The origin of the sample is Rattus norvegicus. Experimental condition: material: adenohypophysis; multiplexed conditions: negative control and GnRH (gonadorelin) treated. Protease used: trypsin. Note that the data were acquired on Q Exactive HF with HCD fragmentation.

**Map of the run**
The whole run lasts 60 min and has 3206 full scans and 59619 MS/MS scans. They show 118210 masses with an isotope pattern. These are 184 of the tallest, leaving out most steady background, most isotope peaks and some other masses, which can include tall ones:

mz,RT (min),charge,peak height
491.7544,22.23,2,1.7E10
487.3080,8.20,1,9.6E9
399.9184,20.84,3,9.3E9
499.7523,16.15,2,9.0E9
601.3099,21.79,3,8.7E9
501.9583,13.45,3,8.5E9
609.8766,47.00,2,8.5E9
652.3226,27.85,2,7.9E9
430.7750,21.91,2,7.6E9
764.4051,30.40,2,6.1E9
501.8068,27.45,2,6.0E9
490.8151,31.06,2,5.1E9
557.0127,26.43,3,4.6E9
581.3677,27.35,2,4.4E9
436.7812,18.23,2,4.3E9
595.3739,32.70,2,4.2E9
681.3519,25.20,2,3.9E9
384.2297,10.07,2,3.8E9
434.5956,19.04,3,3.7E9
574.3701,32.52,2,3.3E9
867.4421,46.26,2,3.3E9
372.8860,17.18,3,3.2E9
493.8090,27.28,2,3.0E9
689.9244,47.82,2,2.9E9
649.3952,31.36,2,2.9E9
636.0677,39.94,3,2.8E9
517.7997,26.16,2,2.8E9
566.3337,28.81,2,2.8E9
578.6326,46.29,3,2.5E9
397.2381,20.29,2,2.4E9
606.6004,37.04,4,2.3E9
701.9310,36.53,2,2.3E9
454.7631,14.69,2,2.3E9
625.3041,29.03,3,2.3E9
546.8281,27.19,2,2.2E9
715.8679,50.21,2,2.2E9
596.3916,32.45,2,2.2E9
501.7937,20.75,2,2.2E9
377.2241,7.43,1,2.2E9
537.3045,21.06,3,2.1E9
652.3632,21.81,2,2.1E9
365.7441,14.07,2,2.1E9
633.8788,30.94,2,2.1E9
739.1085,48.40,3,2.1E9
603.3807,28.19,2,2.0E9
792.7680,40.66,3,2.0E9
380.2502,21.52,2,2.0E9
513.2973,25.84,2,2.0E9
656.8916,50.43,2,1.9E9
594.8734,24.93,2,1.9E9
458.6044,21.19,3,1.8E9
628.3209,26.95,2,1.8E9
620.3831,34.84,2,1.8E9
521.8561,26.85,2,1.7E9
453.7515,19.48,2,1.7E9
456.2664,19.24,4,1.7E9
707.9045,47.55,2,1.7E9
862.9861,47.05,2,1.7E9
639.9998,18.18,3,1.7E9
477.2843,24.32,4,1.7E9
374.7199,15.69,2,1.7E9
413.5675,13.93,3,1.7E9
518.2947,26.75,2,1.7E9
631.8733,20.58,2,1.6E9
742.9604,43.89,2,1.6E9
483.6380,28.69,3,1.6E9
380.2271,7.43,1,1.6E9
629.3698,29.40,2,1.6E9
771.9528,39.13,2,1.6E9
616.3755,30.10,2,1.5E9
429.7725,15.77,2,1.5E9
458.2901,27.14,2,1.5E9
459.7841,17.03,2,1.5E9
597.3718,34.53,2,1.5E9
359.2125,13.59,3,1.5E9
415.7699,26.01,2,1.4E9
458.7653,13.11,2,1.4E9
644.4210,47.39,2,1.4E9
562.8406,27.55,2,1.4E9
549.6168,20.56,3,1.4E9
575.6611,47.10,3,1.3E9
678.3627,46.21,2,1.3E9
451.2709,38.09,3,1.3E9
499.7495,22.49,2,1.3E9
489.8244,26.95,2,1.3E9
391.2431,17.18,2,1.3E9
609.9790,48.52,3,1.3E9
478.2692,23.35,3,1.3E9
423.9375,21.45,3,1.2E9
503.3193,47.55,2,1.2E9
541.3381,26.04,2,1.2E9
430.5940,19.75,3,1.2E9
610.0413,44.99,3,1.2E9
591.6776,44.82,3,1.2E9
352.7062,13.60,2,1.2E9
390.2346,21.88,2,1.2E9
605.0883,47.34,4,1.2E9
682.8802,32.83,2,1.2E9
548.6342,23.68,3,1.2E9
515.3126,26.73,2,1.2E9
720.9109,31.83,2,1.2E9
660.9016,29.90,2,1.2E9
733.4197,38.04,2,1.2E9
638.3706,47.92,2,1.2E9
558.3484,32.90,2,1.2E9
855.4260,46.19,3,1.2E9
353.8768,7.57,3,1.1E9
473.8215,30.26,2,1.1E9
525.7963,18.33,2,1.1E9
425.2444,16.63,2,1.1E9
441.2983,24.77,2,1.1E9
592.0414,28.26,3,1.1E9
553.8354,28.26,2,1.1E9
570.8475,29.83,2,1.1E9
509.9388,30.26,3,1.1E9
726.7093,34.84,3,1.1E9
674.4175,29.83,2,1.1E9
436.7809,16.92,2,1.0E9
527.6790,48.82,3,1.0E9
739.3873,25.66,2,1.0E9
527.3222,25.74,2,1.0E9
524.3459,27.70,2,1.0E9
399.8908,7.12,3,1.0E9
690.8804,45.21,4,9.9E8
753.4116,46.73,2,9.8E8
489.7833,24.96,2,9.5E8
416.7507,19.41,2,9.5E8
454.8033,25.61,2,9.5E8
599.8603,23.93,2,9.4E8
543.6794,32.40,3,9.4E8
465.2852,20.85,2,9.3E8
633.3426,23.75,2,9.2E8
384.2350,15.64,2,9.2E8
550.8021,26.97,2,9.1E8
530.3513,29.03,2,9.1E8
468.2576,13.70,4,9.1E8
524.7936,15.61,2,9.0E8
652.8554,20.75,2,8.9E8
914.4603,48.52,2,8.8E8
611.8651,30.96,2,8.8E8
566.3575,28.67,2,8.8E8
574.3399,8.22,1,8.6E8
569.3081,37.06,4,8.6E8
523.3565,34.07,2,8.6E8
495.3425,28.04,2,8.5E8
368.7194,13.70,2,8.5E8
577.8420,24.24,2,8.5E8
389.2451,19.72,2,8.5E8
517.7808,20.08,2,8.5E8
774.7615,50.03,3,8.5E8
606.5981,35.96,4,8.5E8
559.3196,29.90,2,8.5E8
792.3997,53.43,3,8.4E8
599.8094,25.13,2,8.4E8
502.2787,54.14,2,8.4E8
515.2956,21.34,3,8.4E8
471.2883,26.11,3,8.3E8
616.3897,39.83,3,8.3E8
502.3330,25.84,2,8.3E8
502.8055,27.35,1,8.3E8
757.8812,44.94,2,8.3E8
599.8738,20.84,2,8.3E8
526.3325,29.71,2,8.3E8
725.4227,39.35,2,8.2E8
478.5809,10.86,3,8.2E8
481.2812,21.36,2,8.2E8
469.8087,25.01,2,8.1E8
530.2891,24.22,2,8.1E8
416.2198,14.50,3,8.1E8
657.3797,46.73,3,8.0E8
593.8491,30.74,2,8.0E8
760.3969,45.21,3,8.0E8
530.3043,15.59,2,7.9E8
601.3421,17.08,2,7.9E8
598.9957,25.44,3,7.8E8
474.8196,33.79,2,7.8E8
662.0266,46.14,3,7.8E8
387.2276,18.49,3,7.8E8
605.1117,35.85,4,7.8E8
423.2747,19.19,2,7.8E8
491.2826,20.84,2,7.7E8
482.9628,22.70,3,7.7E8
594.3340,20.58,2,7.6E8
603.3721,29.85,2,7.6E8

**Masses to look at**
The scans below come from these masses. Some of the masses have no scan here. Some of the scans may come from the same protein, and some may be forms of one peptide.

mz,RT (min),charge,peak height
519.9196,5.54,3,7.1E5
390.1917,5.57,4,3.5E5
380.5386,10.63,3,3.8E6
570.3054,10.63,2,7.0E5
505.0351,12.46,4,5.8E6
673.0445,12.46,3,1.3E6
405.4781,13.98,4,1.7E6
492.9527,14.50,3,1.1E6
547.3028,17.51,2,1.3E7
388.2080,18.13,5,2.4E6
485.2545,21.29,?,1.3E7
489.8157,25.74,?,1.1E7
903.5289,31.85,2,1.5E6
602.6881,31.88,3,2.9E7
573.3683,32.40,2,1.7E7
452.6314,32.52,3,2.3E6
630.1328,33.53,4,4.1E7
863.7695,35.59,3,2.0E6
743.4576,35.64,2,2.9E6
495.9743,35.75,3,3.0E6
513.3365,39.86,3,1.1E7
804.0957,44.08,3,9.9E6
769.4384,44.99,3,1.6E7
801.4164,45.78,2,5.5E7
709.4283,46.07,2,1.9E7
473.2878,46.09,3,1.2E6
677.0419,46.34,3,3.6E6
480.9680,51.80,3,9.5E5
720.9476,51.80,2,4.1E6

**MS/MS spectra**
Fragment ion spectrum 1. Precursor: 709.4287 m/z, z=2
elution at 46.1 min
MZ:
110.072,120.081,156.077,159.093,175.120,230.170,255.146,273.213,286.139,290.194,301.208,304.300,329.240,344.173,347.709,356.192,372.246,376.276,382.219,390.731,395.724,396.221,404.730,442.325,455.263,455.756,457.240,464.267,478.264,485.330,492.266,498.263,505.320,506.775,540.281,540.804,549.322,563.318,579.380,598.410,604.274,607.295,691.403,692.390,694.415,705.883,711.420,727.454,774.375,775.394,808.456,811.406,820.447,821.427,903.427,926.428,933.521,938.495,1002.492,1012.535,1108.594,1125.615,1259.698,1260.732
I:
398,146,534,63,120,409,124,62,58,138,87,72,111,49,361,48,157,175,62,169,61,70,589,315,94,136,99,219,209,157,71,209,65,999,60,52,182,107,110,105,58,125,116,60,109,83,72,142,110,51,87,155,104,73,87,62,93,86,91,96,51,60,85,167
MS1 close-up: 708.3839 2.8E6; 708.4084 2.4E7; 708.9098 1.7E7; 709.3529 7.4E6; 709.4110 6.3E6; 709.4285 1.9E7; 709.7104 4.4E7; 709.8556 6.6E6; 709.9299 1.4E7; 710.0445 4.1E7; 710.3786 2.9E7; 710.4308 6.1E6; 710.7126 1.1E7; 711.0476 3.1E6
Call: [TMT6plex]-AAILEWEK[TMT6plex]
Match probability: 0.90
Explained peaks: intact tag = 230.170; y1 = 376.276; b2 = 372.246; b3 = 485.330; b5 = 727.454; y3 = 691.403; b4 = 598.410; y4 = 820.447; y5 = 933.521; b1 = 301.208; y2 = 505.320; imm W = 159.093; a1 = 273.213

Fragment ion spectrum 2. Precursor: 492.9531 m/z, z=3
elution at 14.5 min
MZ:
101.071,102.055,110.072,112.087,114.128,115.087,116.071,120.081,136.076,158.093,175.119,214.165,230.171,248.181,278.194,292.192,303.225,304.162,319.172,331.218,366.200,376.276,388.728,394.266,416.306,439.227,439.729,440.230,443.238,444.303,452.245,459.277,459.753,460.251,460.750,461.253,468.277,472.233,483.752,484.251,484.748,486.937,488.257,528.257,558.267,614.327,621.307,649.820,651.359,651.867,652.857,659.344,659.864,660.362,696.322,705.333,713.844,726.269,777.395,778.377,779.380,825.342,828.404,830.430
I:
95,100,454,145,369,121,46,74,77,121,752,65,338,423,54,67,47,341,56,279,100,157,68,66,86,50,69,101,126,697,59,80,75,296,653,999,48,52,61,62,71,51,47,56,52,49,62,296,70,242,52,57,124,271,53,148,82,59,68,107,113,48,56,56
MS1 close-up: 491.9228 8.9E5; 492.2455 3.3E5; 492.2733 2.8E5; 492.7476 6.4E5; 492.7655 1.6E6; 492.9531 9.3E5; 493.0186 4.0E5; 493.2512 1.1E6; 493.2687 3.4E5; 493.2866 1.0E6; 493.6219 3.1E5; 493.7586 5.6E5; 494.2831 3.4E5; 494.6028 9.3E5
Call: [TMT6plex]-QTIEEK[TMT6plex]DR
Match probability: 0.90
Explained peaks: y1 = 175.119; intact tag = 230.171; b7++ = 651.867; imm R-NH3 = 112.087; y1-NH3 = 158.093; imm E = 102.055; imm Q = 101.071; b2 = 459.277; y4++ = 388.728

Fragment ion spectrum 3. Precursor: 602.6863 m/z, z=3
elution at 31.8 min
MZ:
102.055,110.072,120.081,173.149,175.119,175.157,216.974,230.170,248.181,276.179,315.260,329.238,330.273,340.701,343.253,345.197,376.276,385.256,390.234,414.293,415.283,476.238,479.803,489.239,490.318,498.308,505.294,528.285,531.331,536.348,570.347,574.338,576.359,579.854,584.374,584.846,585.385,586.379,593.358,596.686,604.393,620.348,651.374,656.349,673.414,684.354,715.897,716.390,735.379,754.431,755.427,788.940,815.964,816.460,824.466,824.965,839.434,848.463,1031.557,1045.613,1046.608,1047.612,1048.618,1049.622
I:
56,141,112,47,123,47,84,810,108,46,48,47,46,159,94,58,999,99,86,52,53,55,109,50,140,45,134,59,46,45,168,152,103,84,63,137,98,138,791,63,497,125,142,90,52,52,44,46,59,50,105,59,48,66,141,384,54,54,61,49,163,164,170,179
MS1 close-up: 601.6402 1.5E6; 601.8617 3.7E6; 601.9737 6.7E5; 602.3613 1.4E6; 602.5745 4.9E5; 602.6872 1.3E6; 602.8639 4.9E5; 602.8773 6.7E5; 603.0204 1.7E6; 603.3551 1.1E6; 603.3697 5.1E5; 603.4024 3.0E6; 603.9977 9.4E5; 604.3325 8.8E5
Call: [TMT6plex]-LK[TMT6plex]EELDDEK[TMT6plex]
Match probability: 0.99
Explained peaks: y1 = 376.276; intact tag = 230.170; b7++ = 651.374; b6-H2O++ = 584.846; y3 = 620.348; b4++ = 479.803; b1 = 343.253; precursor-H2O+++ = 596.686; y4 = 735.379; imm E = 102.055; y5 = 848.463; b3++ = 415.283; a1 = 315.260; b5++ = 536.348; b8++ = 715.897

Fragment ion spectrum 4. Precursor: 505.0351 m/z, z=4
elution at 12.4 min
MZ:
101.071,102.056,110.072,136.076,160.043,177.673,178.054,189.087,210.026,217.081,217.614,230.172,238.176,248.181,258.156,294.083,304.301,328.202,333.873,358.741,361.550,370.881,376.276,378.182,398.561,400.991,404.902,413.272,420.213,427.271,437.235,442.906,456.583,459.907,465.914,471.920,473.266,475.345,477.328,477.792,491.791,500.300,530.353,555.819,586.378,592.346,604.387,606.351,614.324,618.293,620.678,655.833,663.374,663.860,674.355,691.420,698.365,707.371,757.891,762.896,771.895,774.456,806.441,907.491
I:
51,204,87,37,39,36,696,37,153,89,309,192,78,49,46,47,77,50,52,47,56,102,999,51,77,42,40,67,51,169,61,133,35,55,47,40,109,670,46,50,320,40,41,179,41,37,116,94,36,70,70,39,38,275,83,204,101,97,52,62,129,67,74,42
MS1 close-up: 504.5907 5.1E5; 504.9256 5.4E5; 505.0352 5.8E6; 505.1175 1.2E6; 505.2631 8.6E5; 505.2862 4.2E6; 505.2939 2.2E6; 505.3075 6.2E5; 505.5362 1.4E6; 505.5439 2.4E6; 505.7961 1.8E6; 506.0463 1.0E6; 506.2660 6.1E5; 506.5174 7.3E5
Call: [TMT6plex]-K[TMT6plex]EHEQTDSEVK[TMT6plex]
Match probability: 0.99
Explained peaks: y1 = 376.276; y2 = 475.345; b4++ = 491.791; b7++ = 663.860; imm E = 102.056; y4 = 691.420; intact tag = 230.172; b5++ = 555.819; b3++ = 427.271; b7+++ = 442.906; b9++ = 771.895; y3 = 604.387; b5+++ = 370.881; b8-H2O++ = 698.365; b8++ = 707.371; b6++ = 606.351; int TD = 217.081; imm H = 110.072; y2++ = 238.176; y5 = 806.441; b9-H2O++ = 762.896; imm Q = 101.071; b2++ = 358.741; y6 = 907.491; y3-H2O = 586.378; b8+++ = 471.920; int TD-CO = 189.087

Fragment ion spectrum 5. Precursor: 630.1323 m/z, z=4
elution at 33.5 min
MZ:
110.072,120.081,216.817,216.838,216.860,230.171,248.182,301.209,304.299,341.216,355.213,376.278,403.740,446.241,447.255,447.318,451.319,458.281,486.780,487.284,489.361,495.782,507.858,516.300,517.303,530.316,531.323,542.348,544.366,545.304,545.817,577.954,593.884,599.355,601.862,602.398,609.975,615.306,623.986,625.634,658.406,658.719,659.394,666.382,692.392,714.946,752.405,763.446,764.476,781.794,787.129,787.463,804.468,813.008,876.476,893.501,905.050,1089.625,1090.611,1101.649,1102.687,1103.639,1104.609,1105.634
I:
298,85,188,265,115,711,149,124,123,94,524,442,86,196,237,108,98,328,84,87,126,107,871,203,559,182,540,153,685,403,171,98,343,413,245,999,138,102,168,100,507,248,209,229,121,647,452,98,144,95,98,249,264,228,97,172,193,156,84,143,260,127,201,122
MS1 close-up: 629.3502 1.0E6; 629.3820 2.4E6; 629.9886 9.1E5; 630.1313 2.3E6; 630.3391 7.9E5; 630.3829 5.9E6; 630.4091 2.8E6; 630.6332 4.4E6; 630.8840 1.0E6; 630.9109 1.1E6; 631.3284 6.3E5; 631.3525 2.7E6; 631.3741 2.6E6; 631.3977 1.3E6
Call: [TMT6plex]-PRPEPSPVIEGDLK[TMT6plex]PAK[TMT6plex]
Match probability: 0.99
Explained peaks: y5++ = 507.858; intact tag = 230.171; y3 = 544.366; y9++ = 714.946; b4++ = 355.213; y8++ = 658.406; b12++ = 752.405; y1 = 376.278; y7++ = 593.884; b14+++ = 658.719; b9++ = 601.862; b6++ = 447.255; b10++ = 666.382; y11++ = 813.008; y13++ = 905.050; b6 = 893.501; b8 = 1089.625; y11+++ = 542.348; y10++ = 764.476; y4+++ = 301.209; b4-NH3 = 692.392; y2 = 447.318; b7++ = 495.782; precursor-H2O++++ = 625.634; y4++ = 451.319; b6-NH3 = 876.476; b7-H2O++ isotope = 487.284; b5++ = 403.740; b7-H2O++ = 486.780

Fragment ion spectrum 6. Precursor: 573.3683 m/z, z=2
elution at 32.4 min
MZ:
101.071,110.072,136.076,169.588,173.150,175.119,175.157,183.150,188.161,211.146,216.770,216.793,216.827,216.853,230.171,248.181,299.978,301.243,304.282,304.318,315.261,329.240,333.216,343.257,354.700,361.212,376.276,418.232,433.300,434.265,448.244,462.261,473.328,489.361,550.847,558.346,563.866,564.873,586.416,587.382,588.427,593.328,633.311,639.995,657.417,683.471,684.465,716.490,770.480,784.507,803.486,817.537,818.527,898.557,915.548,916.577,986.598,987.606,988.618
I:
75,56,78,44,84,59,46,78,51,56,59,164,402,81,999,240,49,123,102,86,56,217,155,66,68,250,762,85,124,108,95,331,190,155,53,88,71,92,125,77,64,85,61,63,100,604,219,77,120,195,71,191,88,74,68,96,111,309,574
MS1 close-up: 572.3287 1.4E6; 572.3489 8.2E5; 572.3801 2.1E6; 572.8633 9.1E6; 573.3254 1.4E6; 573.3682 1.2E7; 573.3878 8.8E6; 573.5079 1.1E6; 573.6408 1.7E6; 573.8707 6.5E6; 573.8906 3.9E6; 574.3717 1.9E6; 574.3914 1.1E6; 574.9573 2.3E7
Call: no reliable match

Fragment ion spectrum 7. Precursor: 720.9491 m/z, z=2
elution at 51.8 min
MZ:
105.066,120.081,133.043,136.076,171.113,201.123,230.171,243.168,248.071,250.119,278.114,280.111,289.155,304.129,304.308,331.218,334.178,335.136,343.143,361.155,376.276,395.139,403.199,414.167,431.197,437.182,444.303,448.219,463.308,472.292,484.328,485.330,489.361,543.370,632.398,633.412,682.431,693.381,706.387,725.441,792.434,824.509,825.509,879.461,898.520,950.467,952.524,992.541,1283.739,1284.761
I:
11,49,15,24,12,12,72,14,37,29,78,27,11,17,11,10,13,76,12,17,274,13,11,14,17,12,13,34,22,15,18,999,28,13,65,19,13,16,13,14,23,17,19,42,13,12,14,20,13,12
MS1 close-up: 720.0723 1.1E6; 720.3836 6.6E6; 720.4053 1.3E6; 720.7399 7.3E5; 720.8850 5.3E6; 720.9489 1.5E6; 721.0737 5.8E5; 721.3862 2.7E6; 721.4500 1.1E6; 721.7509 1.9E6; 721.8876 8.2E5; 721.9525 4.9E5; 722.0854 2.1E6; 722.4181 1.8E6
Call: [TMT6plex]-TLVFFDLK[TMT6plex]
Match probability: 0.99
Explained peaks: y1 = 376.276; intact tag = 230.171; imm F = 120.081; y2 = 489.361; b2 = 444.303; b3 = 543.370; y5 = 898.520; b1 = 331.218

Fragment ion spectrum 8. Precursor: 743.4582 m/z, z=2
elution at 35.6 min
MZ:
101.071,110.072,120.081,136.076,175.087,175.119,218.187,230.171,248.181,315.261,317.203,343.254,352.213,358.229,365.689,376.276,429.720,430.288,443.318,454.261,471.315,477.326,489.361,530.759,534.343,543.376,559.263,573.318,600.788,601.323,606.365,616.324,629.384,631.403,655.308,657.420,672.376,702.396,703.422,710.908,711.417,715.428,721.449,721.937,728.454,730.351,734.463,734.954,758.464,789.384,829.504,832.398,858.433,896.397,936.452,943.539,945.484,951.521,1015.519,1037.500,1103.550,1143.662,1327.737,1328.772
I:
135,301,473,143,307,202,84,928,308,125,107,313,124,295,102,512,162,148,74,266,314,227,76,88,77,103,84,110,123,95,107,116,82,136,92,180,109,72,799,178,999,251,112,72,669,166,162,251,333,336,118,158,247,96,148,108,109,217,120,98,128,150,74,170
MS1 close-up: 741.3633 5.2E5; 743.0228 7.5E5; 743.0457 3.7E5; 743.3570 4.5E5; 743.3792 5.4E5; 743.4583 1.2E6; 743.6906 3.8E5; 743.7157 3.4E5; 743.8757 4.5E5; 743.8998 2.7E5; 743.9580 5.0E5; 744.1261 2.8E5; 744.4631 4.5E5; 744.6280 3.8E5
Call: [TMT6plex]-ISLNTPPGTK[TMT6plex]
Match probability: 0.99
Explained peaks: y5-NH3 = 711.417; intact tag = 230.171; y5 = 728.454; y1 = 376.276; b5 = 758.464; b1 = 343.254; precursor-NH3++ = 734.954; y2 = 477.326; b4 = 657.420; precursor-H2O++ = 734.463; y9 = 1143.662; b2 = 430.288; y4 = 631.403; a1 = 315.261; y6 = 829.504; y7 = 943.539; b3 = 543.376; y3 = 534.343

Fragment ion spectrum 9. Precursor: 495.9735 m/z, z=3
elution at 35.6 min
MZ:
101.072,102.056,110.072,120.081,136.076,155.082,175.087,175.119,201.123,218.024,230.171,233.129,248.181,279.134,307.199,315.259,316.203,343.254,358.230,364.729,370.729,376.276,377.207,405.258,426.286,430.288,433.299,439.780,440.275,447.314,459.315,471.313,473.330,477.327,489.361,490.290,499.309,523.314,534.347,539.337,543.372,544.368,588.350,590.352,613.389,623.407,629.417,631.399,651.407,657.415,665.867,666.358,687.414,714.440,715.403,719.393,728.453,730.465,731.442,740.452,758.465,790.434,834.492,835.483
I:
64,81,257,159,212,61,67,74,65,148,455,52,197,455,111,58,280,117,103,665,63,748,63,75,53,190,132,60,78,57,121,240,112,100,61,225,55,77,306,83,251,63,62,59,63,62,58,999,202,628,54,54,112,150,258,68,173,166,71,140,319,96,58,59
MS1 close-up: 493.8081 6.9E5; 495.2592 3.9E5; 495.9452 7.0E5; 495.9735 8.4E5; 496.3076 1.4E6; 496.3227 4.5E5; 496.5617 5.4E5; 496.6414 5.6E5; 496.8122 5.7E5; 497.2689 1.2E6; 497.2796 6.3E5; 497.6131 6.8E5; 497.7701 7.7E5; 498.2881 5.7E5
The same neutral mass as scan 8, in a different charge state and at about the same time. Recurring here: scan 8's b3, b4, b5, y1, y2, y3, y4 and y5.
Call: [TMT6plex]-ISLNTPPGTK[TMT6plex]
Match probability: 0.99
Explained peaks: y4 = 631.399; y1 = 376.276; y5++ = 364.729; b4 = 657.415; intact tag = 230.171; b5 = 758.465; y3 = 534.347; y4++ = 316.203; b3 = 543.372; b2 = 430.288; y5 = 728.453; a5 = 730.465; b5-H2O = 740.452; y2-H2O = 459.315; b1 = 343.254; y4-H2O++ = 307.199; y2 = 477.327; int SL = 201.123; y4-H2O = 613.389; int PG = 155.082; a1 = 315.259; a4 = 629.417

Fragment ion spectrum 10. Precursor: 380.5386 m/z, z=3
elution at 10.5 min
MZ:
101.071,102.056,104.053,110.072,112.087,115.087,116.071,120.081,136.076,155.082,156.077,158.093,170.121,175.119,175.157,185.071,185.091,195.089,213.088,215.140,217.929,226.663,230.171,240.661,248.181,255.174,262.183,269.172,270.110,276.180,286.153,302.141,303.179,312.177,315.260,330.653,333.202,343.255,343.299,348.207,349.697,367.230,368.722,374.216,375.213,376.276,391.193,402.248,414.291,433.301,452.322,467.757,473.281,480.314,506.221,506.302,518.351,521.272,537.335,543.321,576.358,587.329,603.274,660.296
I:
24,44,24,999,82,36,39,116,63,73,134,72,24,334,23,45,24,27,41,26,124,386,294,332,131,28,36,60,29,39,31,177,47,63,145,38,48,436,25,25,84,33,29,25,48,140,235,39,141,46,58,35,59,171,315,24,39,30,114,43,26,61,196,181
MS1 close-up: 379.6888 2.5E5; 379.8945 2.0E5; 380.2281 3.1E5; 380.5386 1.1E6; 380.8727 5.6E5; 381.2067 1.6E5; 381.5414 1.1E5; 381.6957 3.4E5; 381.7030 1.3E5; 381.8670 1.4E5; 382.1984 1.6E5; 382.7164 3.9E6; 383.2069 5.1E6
Call: [TMT6plex]-LHGPDSER
Match probability: 0.99
Explained peaks: imm H = 110.072; b1 = 343.255; y1 = 175.119; b2++ = 240.661; y4 = 506.221; intact tag = 230.171; y3 = 391.193; y5 = 603.274; y6 = 660.296; y5++ = 302.141; b2 = 480.314; a1 = 315.260; b3 = 537.335; imm R-NH3 = 112.087; int GP = 155.082; y1-NH3 = 158.093; b3++ = 269.172; a2 = 452.322; b5++ = 375.213; imm E = 102.056; int PD = 213.088; y6++ = 330.653; y2-H2O = 286.153; int GPD = 270.110; int HG = 195.089; int PD-CO = 185.091

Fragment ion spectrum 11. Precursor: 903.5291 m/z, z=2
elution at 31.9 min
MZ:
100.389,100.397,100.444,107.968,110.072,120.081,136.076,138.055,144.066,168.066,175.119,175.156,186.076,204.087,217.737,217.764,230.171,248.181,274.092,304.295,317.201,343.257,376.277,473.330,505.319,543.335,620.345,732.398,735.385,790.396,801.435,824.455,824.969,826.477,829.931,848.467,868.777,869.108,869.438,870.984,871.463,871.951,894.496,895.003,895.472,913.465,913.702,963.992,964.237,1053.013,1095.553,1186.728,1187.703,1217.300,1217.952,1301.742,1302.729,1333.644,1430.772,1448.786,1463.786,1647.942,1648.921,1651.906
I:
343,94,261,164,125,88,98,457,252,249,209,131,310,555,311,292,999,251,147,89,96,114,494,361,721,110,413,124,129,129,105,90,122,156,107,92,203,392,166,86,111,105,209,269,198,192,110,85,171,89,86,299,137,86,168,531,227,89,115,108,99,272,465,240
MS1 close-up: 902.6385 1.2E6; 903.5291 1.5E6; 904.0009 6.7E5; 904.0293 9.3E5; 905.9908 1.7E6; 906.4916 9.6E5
Same neutral mass as scan 3, in a different charge state and at about the same time. Shared peaks include that scan's b1, y1, y3, y4 and y5.
Call: [TMT6plex]-LK[TMT6plex]EELDDEK[TMT6plex]
Match probability: 0.99
Explained peaks: intact tag = 230.171; y2 = 505.319; b7 = 1301.742; y1 = 376.277; y3 = 620.345; b6 = 1186.728; precursor-NH3++ = 895.003; y4 = 735.385; y8++ = 732.398; b8 = 1430.772; b1 = 343.257; y8 = 1463.786; y5 = 848.467

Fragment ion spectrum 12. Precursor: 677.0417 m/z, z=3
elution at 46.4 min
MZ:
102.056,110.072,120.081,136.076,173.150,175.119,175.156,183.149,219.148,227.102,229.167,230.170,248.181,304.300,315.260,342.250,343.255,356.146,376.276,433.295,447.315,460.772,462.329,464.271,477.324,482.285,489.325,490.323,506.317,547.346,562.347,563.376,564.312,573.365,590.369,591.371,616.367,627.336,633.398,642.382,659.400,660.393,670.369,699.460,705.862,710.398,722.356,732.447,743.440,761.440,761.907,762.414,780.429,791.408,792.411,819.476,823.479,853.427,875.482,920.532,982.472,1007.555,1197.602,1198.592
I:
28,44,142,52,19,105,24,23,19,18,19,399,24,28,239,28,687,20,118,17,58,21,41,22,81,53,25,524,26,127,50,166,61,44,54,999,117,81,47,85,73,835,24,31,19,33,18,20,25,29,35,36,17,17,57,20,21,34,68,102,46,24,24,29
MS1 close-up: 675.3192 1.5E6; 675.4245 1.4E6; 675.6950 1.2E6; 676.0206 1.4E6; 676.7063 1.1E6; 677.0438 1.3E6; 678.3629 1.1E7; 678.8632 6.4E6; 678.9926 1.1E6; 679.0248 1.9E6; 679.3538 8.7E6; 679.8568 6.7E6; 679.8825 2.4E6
Call: [TMT6plex]-LYGPTNFSPIIN[Deamidated]HVAR
Match probability: 0.98
Explained peaks: b4 = 660.393; b1 = 343.255; intact tag = 230.170; a1 = 315.260; imm F = 120.081; y1 = 175.119; y8 = 920.532; b4-H2O = 642.382; b6 = 875.482; y4 = 482.285; imm Y = 136.076; imm H = 110.072; y6 = 710.398; b5 = 761.440; b2 = 506.317; y9 = 1007.555; y4-H2O = 464.271; y7 = 823.479; y8++ = 460.772

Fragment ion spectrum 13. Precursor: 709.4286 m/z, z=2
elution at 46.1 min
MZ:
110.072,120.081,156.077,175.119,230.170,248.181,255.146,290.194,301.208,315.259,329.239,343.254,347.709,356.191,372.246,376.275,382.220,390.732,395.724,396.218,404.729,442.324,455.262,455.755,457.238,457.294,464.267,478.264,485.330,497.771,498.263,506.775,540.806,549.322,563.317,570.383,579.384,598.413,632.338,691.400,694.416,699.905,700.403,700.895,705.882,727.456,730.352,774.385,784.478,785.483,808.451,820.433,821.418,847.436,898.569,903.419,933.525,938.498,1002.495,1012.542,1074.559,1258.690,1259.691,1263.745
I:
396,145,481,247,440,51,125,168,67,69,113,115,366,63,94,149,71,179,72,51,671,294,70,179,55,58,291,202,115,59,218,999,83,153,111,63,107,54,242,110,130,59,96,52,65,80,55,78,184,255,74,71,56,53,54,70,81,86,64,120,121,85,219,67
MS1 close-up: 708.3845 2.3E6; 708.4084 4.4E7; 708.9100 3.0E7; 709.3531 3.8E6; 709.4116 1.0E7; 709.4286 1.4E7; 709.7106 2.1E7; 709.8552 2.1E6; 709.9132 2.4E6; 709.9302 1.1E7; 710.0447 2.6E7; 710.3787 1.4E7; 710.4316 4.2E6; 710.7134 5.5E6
The same precursor as scan 1 and at about the same time. Shared peaks include scan 1's b2, b3, b4, b5, y1, y3, y4 and y5.
Call: [TMT6plex]-AAILEWEK[TMT6plex]
Match probability: 0.90
Explained peaks: intact tag = 230.170; y1 = 376.275; b3 = 485.330; y3 = 691.400; b2 = 372.246; y5 = 933.525; b5 = 727.456; y4 = 820.433; b1 = 301.208; b4 = 598.413

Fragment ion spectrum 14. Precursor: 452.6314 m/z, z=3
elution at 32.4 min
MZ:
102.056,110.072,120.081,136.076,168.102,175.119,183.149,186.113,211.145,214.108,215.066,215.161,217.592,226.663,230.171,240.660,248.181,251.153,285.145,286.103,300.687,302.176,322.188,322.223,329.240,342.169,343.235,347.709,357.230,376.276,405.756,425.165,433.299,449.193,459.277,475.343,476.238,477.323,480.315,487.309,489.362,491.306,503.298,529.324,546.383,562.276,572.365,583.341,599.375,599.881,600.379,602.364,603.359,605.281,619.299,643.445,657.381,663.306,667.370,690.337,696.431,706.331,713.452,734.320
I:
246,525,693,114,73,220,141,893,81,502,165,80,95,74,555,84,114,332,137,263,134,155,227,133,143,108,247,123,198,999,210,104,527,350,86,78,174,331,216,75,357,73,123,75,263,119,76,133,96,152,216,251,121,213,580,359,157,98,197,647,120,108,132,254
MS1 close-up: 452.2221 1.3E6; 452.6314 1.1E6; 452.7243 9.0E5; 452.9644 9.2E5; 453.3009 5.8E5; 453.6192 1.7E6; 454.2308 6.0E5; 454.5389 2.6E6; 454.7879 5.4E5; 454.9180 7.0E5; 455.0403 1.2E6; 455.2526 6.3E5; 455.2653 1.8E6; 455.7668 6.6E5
Call: [TMT6plex]-RDVLPLGK[TMT6plex]
Match probability: 0.99
Explained peaks: y1 = 376.276; intact tag = 230.171; y2 = 433.299; b2++ = 251.153; y3 = 546.383; b5++ = 405.756; b4++ = 357.230; b3++ = 300.687; b3-NH3 = 583.341; y4++ = 322.223; b4 = 713.452; b4-NH3 = 696.431

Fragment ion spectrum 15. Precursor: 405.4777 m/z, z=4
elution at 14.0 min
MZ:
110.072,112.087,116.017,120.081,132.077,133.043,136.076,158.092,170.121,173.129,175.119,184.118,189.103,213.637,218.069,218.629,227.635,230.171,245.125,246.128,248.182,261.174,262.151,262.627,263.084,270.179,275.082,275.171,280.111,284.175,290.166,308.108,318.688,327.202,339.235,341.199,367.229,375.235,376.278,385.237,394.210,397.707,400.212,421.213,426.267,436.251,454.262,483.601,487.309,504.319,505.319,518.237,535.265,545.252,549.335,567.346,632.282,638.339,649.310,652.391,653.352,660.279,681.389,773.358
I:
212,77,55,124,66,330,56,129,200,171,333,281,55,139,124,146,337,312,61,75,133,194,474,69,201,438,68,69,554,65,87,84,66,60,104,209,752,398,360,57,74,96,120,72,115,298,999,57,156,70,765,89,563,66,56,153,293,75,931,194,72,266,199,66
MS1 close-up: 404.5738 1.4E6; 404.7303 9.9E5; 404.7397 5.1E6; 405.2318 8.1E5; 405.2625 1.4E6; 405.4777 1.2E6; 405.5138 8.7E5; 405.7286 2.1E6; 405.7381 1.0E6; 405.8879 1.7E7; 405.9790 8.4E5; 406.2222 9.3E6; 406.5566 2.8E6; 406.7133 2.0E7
Call: no reliable match

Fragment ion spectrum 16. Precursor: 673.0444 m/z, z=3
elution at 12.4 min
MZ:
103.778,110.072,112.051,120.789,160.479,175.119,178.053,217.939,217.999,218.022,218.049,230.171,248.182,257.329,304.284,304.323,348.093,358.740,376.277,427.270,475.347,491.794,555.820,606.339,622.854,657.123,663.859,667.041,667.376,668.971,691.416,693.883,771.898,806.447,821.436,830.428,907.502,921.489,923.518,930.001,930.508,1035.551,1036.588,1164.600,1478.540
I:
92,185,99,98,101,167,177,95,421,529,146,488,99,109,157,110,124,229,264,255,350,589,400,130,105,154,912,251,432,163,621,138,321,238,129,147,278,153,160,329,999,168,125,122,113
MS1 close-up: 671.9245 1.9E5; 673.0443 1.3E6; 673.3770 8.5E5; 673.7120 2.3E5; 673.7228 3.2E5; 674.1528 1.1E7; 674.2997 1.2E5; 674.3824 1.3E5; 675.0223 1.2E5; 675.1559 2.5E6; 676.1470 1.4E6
Same neutral mass as scan 4, at another charge and at about the same time. Shared peaks include that scan's b6++, b7++, b9++, y1, y2, y4, y5 and y6.
Call: [TMT6plex]-K[TMT6plex]EHEQTDSEVK[TMT6plex]
Match probability: 0.99
Explained peaks: b7++ = 663.859; y4 = 691.416; b4++ = 491.794; intact tag = 230.171; precursor-NH3+++ = 667.376; b5++ = 555.820; y2 = 475.347; b9++ = 771.898; y6 = 907.502; y1 = 376.277; b3++ = 427.270; precursor-H2O+++ = 667.041; y5 = 806.447; b2++ = 358.740; imm H = 110.072; y7 = 1035.551; b6++ = 606.339; b10++ = 821.436; y8 = 1164.600

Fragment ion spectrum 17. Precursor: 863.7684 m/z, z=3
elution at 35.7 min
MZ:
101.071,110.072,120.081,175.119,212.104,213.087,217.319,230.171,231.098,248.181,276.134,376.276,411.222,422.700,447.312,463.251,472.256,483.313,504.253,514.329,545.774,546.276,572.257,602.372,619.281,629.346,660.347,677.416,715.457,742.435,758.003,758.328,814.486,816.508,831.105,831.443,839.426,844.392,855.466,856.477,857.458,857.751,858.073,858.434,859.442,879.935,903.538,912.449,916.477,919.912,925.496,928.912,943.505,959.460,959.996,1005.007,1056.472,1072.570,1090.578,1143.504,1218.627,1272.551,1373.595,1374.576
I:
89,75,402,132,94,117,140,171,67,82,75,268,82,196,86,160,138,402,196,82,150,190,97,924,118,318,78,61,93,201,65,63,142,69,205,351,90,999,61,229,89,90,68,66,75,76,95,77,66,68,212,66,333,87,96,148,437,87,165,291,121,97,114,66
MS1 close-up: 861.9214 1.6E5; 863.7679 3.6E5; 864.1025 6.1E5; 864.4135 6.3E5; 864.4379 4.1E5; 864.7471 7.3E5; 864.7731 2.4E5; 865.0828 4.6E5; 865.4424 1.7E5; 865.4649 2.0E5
Call: [TMT6plex]-AIS[Phospho]PPHPDGTSSTESTIPEK[TMT6plex]
Match probability: 0.85
Alternative assignments: something unlisted, 0.15
Explained peaks: y3 = 602.372; b3-H3PO4 = 483.313; precursor-H3PO4+++ isotope = 831.443; y1 = 376.276; precursor-H3PO4+++ = 831.105; intact tag = 230.171; y17++ = 1005.007; b6-H3PO4 = 814.486; y6 = 903.538; y4 = 715.457; y14++ = 839.426; b6 = 912.449; imm H = 110.072; y5 = 816.508; b16-H2O++ = 928.912; b5-H3PO4 = 677.416

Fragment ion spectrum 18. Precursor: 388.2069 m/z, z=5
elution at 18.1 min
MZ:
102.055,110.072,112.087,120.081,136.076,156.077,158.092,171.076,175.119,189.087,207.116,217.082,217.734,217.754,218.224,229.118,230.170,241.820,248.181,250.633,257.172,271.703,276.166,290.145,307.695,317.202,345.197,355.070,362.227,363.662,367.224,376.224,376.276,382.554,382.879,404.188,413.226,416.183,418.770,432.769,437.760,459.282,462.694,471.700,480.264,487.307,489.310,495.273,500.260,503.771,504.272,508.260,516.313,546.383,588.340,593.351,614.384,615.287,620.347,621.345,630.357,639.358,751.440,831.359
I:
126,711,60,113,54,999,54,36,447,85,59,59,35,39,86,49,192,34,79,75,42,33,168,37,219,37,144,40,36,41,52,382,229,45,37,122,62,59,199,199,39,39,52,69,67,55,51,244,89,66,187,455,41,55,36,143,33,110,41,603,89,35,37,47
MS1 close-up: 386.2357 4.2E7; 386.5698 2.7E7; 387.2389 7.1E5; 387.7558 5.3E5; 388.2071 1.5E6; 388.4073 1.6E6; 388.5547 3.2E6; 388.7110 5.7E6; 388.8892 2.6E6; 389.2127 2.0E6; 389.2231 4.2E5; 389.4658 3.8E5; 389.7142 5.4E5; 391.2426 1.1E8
Call: [TMT6plex]-LRDHLLESEDSHTR
Match probability: 0.99
Explained peaks: imm H = 110.072; y1 = 175.119; b4++ = 376.224; b3++ = 307.695; b5++ = 432.769; intact tag = 230.170; y2 = 276.166; imm E = 102.055; y5 = 615.287; y4 = 500.260; y4++ = 250.633; y8-H2O++ = 471.700; y3 = 413.226; imm R-NH3 = 112.087; y3++ = 207.116; y7++ = 416.183; y1-NH3 = 158.092; b4-H2O++ = 367.224; b6++ = 489.310; y7 = 831.359; y6-H2O++ = 363.662; b4 = 751.440; b8-H2O++ = 588.340; b3 = 614.384

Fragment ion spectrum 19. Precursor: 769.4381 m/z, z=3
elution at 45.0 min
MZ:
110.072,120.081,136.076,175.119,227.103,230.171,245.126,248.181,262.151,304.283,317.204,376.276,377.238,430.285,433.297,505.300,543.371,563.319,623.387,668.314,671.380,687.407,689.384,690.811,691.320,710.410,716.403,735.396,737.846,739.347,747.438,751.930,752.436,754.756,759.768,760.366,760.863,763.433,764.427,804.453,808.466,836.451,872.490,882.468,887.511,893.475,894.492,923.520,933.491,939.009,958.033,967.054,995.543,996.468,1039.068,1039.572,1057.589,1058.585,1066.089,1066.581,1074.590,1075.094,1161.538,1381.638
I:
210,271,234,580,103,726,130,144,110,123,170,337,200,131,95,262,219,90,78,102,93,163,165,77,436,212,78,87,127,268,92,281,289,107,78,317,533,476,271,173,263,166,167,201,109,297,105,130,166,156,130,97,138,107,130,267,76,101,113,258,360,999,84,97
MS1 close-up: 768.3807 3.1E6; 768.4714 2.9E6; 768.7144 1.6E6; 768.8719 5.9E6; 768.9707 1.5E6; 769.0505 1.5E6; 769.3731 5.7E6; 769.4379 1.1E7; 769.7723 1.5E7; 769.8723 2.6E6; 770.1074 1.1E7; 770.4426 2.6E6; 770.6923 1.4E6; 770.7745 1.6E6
Call: [TMT6plex]-SLLSQEK[TMT6plex]EELQTSLSR
Match probability: 0.99
Explained peaks: intact tag = 230.171; y1 = 175.119; precursor-H2O+++ = 763.433; b9++ isotope = 752.436; b9++ = 751.930; b10++ = 808.466; b15++ = 1066.581; b3 = 543.371; y10++ = 710.410; y13++ = 882.468; y7 = 804.453; b1 = 317.204; b11++ = 872.490; y8 = 933.491; b8++ = 687.407; y14++ = 939.009; y15++ = 995.543; b2 = 430.285; b13-NH3++ = 958.033; y2-NH3 = 245.126; y2 = 262.151; b6 = 887.511; y5 = 563.319; b15-H2O++ = 1057.589

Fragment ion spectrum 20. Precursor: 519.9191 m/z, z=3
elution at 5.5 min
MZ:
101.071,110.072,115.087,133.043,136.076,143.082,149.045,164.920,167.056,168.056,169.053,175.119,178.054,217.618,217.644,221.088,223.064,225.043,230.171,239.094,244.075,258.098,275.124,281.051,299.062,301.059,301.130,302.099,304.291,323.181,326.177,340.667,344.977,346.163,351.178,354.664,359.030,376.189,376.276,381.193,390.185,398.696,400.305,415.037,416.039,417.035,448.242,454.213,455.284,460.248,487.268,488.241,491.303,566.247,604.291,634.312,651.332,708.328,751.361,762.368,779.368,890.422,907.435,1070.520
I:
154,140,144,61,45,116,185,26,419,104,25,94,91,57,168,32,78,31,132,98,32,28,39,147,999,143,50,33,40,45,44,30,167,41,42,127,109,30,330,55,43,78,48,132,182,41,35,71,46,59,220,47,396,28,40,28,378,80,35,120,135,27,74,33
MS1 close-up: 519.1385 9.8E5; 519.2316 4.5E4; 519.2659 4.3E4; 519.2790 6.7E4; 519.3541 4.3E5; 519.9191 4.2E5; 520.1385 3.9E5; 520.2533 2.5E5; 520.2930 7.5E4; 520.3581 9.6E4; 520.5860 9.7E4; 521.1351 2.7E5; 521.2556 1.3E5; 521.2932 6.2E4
Call: AAAHHYGAQC[Carbamidomethyl]DK[TMT6plex]
Match probability: 0.99
Explained peaks: y2 = 491.303; y3 = 651.332; y1 = 376.276; imm Q = 101.071; a2 = 115.087; imm H = 110.072; b8 = 779.368; intact tag = 230.171; b7++ = 354.664; y4-NH3 = 762.368; b2 = 143.082; b7 = 708.328; b9 = 907.435; b9++ = 454.213; imm C(cam) = 133.043; y4-H2O++ = 381.193; b5 = 488.241; imm Y = 136.076; a4 = 323.181; b8++ = 390.185; b4 = 351.178; int AHH = 346.163; y8++ = 604.291; a8 = 751.361; y7 = 1070.520; y3-NH3 = 634.312; y6-NH3 = 890.422

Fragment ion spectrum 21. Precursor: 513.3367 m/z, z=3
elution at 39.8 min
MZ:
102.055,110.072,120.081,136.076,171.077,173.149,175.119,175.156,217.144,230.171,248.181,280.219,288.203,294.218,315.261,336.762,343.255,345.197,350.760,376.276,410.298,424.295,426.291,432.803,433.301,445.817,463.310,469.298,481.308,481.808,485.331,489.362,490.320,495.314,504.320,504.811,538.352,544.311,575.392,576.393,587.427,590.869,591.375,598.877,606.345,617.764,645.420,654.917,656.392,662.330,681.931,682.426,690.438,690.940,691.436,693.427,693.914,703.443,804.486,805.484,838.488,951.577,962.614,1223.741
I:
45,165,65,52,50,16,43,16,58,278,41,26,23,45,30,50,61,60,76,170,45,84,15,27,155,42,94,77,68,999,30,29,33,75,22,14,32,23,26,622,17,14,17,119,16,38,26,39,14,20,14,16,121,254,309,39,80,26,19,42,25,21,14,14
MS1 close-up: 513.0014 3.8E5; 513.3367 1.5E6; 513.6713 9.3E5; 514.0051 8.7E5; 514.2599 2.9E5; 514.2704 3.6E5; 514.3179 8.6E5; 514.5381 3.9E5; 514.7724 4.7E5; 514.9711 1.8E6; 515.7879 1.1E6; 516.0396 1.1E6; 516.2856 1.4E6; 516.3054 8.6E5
Call: [TMT6plex]-K[TMT6plex]LFN[Deamidated]LSK[TMT6plex]
Match probability: 0.98
Explained peaks: b4++ = 481.808; y3 = 576.393; intact tag = 230.171; y1 = 376.276; y2 = 463.310; b3++ = 424.295; b2++ = 350.760; imm F = 120.081; b1++ = 294.218; b5++ = 538.352; y5 = 838.488; y6 = 951.577; b1 = 587.427; b4 = 962.614

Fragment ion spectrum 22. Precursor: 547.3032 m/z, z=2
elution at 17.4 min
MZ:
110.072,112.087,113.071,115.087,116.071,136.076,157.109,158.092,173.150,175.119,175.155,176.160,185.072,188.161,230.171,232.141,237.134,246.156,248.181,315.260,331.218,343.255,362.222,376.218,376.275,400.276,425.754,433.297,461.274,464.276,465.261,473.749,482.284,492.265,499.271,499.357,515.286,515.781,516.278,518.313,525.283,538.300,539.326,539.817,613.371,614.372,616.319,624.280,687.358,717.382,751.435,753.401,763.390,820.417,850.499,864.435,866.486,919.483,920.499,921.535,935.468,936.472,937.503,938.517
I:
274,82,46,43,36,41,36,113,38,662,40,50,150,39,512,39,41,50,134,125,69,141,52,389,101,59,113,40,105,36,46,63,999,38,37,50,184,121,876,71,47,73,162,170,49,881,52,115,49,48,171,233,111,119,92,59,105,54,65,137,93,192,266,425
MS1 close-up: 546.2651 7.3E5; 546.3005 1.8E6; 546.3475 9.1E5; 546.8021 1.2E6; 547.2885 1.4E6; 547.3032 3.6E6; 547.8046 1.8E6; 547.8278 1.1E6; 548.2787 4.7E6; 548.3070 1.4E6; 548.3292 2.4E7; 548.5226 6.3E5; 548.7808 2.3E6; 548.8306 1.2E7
Call: [TMT6plex]-TFGGGGGGVR
Match probability: 0.90
Explained peaks: y1 = 175.119; intact tag = 230.171; b8 = 820.417; y1-NH3 = 158.092; b7 = 763.390; imm R-NH3 = 112.087; precursor-H2O++ = 538.300; b1 = 331.218; b9 = 919.483; y8 = 616.319; y1-H2O = 157.109

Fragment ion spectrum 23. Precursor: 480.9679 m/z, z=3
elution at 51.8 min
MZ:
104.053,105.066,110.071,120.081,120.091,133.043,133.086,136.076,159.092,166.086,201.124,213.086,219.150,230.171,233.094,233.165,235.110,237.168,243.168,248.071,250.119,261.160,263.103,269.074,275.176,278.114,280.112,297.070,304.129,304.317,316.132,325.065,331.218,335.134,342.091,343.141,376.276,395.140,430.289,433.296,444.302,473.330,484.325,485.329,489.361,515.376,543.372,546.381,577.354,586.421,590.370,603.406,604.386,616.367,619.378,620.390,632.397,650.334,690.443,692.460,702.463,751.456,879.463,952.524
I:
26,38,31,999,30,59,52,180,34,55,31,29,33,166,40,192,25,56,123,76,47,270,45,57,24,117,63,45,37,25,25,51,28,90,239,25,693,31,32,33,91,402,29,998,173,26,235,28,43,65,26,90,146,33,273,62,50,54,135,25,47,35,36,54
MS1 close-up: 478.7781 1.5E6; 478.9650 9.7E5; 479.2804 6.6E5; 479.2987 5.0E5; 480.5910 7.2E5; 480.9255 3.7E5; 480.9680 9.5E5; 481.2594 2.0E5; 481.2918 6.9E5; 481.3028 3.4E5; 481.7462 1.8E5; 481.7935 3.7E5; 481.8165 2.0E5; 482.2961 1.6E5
The same neutral mass as scan 7, at another charge and at about the same time. Recurring here: scan 7's b1, b2, b3, y1 and y2.
Call: [TMT6plex]-TLVFFDLK[TMT6plex]
Match probability: 0.99
Explained peaks: imm F = 120.081; y1 = 376.276; b3 = 543.372; y2 = 489.361; intact tag = 230.171; y3 = 604.386; b4 = 690.443; b2 = 444.302; y4 = 751.456; b1 = 331.218; a3 = 515.376

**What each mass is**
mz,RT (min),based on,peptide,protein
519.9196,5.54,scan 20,AAAHHYGAQC[Carbamidomethyl]DK[TMT6plex],Ndufa8
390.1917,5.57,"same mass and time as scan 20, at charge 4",AAAHHYGAQC[Carbamidomethyl]DK[TMT6plex],Ndufa8
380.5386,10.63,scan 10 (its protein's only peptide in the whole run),[TMT6plex]-LHGPDSER,Pacsin3 (rests on one peptide)
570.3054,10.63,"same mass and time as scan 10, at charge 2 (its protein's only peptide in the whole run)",[TMT6plex]-LHGPDSER,Pacsin3 (rests on one peptide)
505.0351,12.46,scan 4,[TMT6plex]-K[TMT6plex]EHEQTDSEVK[TMT6plex],Similar to thyroid hormone receptor interactor 11 (A6JEJ2)
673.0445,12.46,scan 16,[TMT6plex]-K[TMT6plex]EHEQTDSEVK[TMT6plex],Similar to thyroid hormone receptor interactor 11 (A6JEJ2)
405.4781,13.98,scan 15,no label,-
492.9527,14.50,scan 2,[TMT6plex]-QTIEEK[TMT6plex]DR,Similar to thyroid hormone receptor interactor 11 (A6JEJ2)
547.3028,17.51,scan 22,[TMT6plex]-TFGGGGGGVR,Tdrd3
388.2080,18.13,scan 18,[TMT6plex]-LRDHLLESEDSHTR,Similar to thyroid hormone receptor interactor 11 (A6JEJ2)
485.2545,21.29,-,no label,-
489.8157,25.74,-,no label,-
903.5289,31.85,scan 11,[TMT6plex]-LK[TMT6plex]EELDDEK[TMT6plex],Similar to thyroid hormone receptor interactor 11 (A6JEJ2)
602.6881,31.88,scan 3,[TMT6plex]-LK[TMT6plex]EELDDEK[TMT6plex],Similar to thyroid hormone receptor interactor 11 (A6JEJ2)
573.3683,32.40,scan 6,no label,-
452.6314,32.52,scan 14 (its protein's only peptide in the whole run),[TMT6plex]-RDVLPLGK[TMT6plex],Mcmbp (rests on one peptide)
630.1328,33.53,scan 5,[TMT6plex]-PRPEPSPVIEGDLK[TMT6plex]PAK[TMT6plex],Ndufa8
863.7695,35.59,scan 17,[TMT6plex]-AIS[Phospho]PPHPDGTSSTESTIPEK[TMT6plex],Pml
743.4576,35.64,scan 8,[TMT6plex]-ISLNTPPGTK[TMT6plex],Tdrd3
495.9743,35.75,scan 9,[TMT6plex]-ISLNTPPGTK[TMT6plex],Tdrd3
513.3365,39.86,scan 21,[TMT6plex]-K[TMT6plex]LFN[Deamidated]LSK[TMT6plex],Rps6
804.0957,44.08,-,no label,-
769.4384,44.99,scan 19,[TMT6plex]-SLLSQEK[TMT6plex]EELQTSLSR,Similar to thyroid hormone receptor interactor 11 (A6JEJ2)
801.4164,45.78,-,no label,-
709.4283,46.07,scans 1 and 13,[TMT6plex]-AAILEWEK[TMT6plex],Similar to thyroid hormone receptor interactor 11 (A6JEJ2)
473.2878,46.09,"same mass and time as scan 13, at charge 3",[TMT6plex]-AAILEWEK[TMT6plex],Similar to thyroid hormone receptor interactor 11 (A6JEJ2)
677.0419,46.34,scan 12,[TMT6plex]-LYGPTNFSPIIN[Deamidated]HVAR,Cpne3
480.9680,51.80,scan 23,[TMT6plex]-TLVFFDLK[TMT6plex],Pml
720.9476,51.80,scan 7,[TMT6plex]-TLVFFDLK[TMT6plex],Pml

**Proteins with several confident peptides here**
- Scans 1, 2, 3, 4, 11, 13, 16, 18 and 19: 6 peptides of Similar to thyroid hormone receptor interactor 11 (LOC314393, A6JEJ2). These scans cover residues 400-415, 500-508, 676-683, 811-818, 1351-1361 and 1549-1562 of its 1836 residues.
- Scans 5 and 20: 2 peptides of NADH dehydrogenase [ubiquinone] 1 alpha subcomplex subunit 8 (Ndufa8, F7EXQ7). These scans cover residues 78-89 and 197-213 of its 223 residues.
- Scans 7, 17 and 23: 2 peptides of PML nuclear body scaffold (Pml, F1M589). These scans cover residues 570-589 and 663-670 of its 934 residues.
- Scans 8, 9 and 22: 2 peptides of Tudor domain-containing protein 3 (Tdrd3, Q66HC1). These scans cover residues 24-33 and 149-158 of its 651 residues.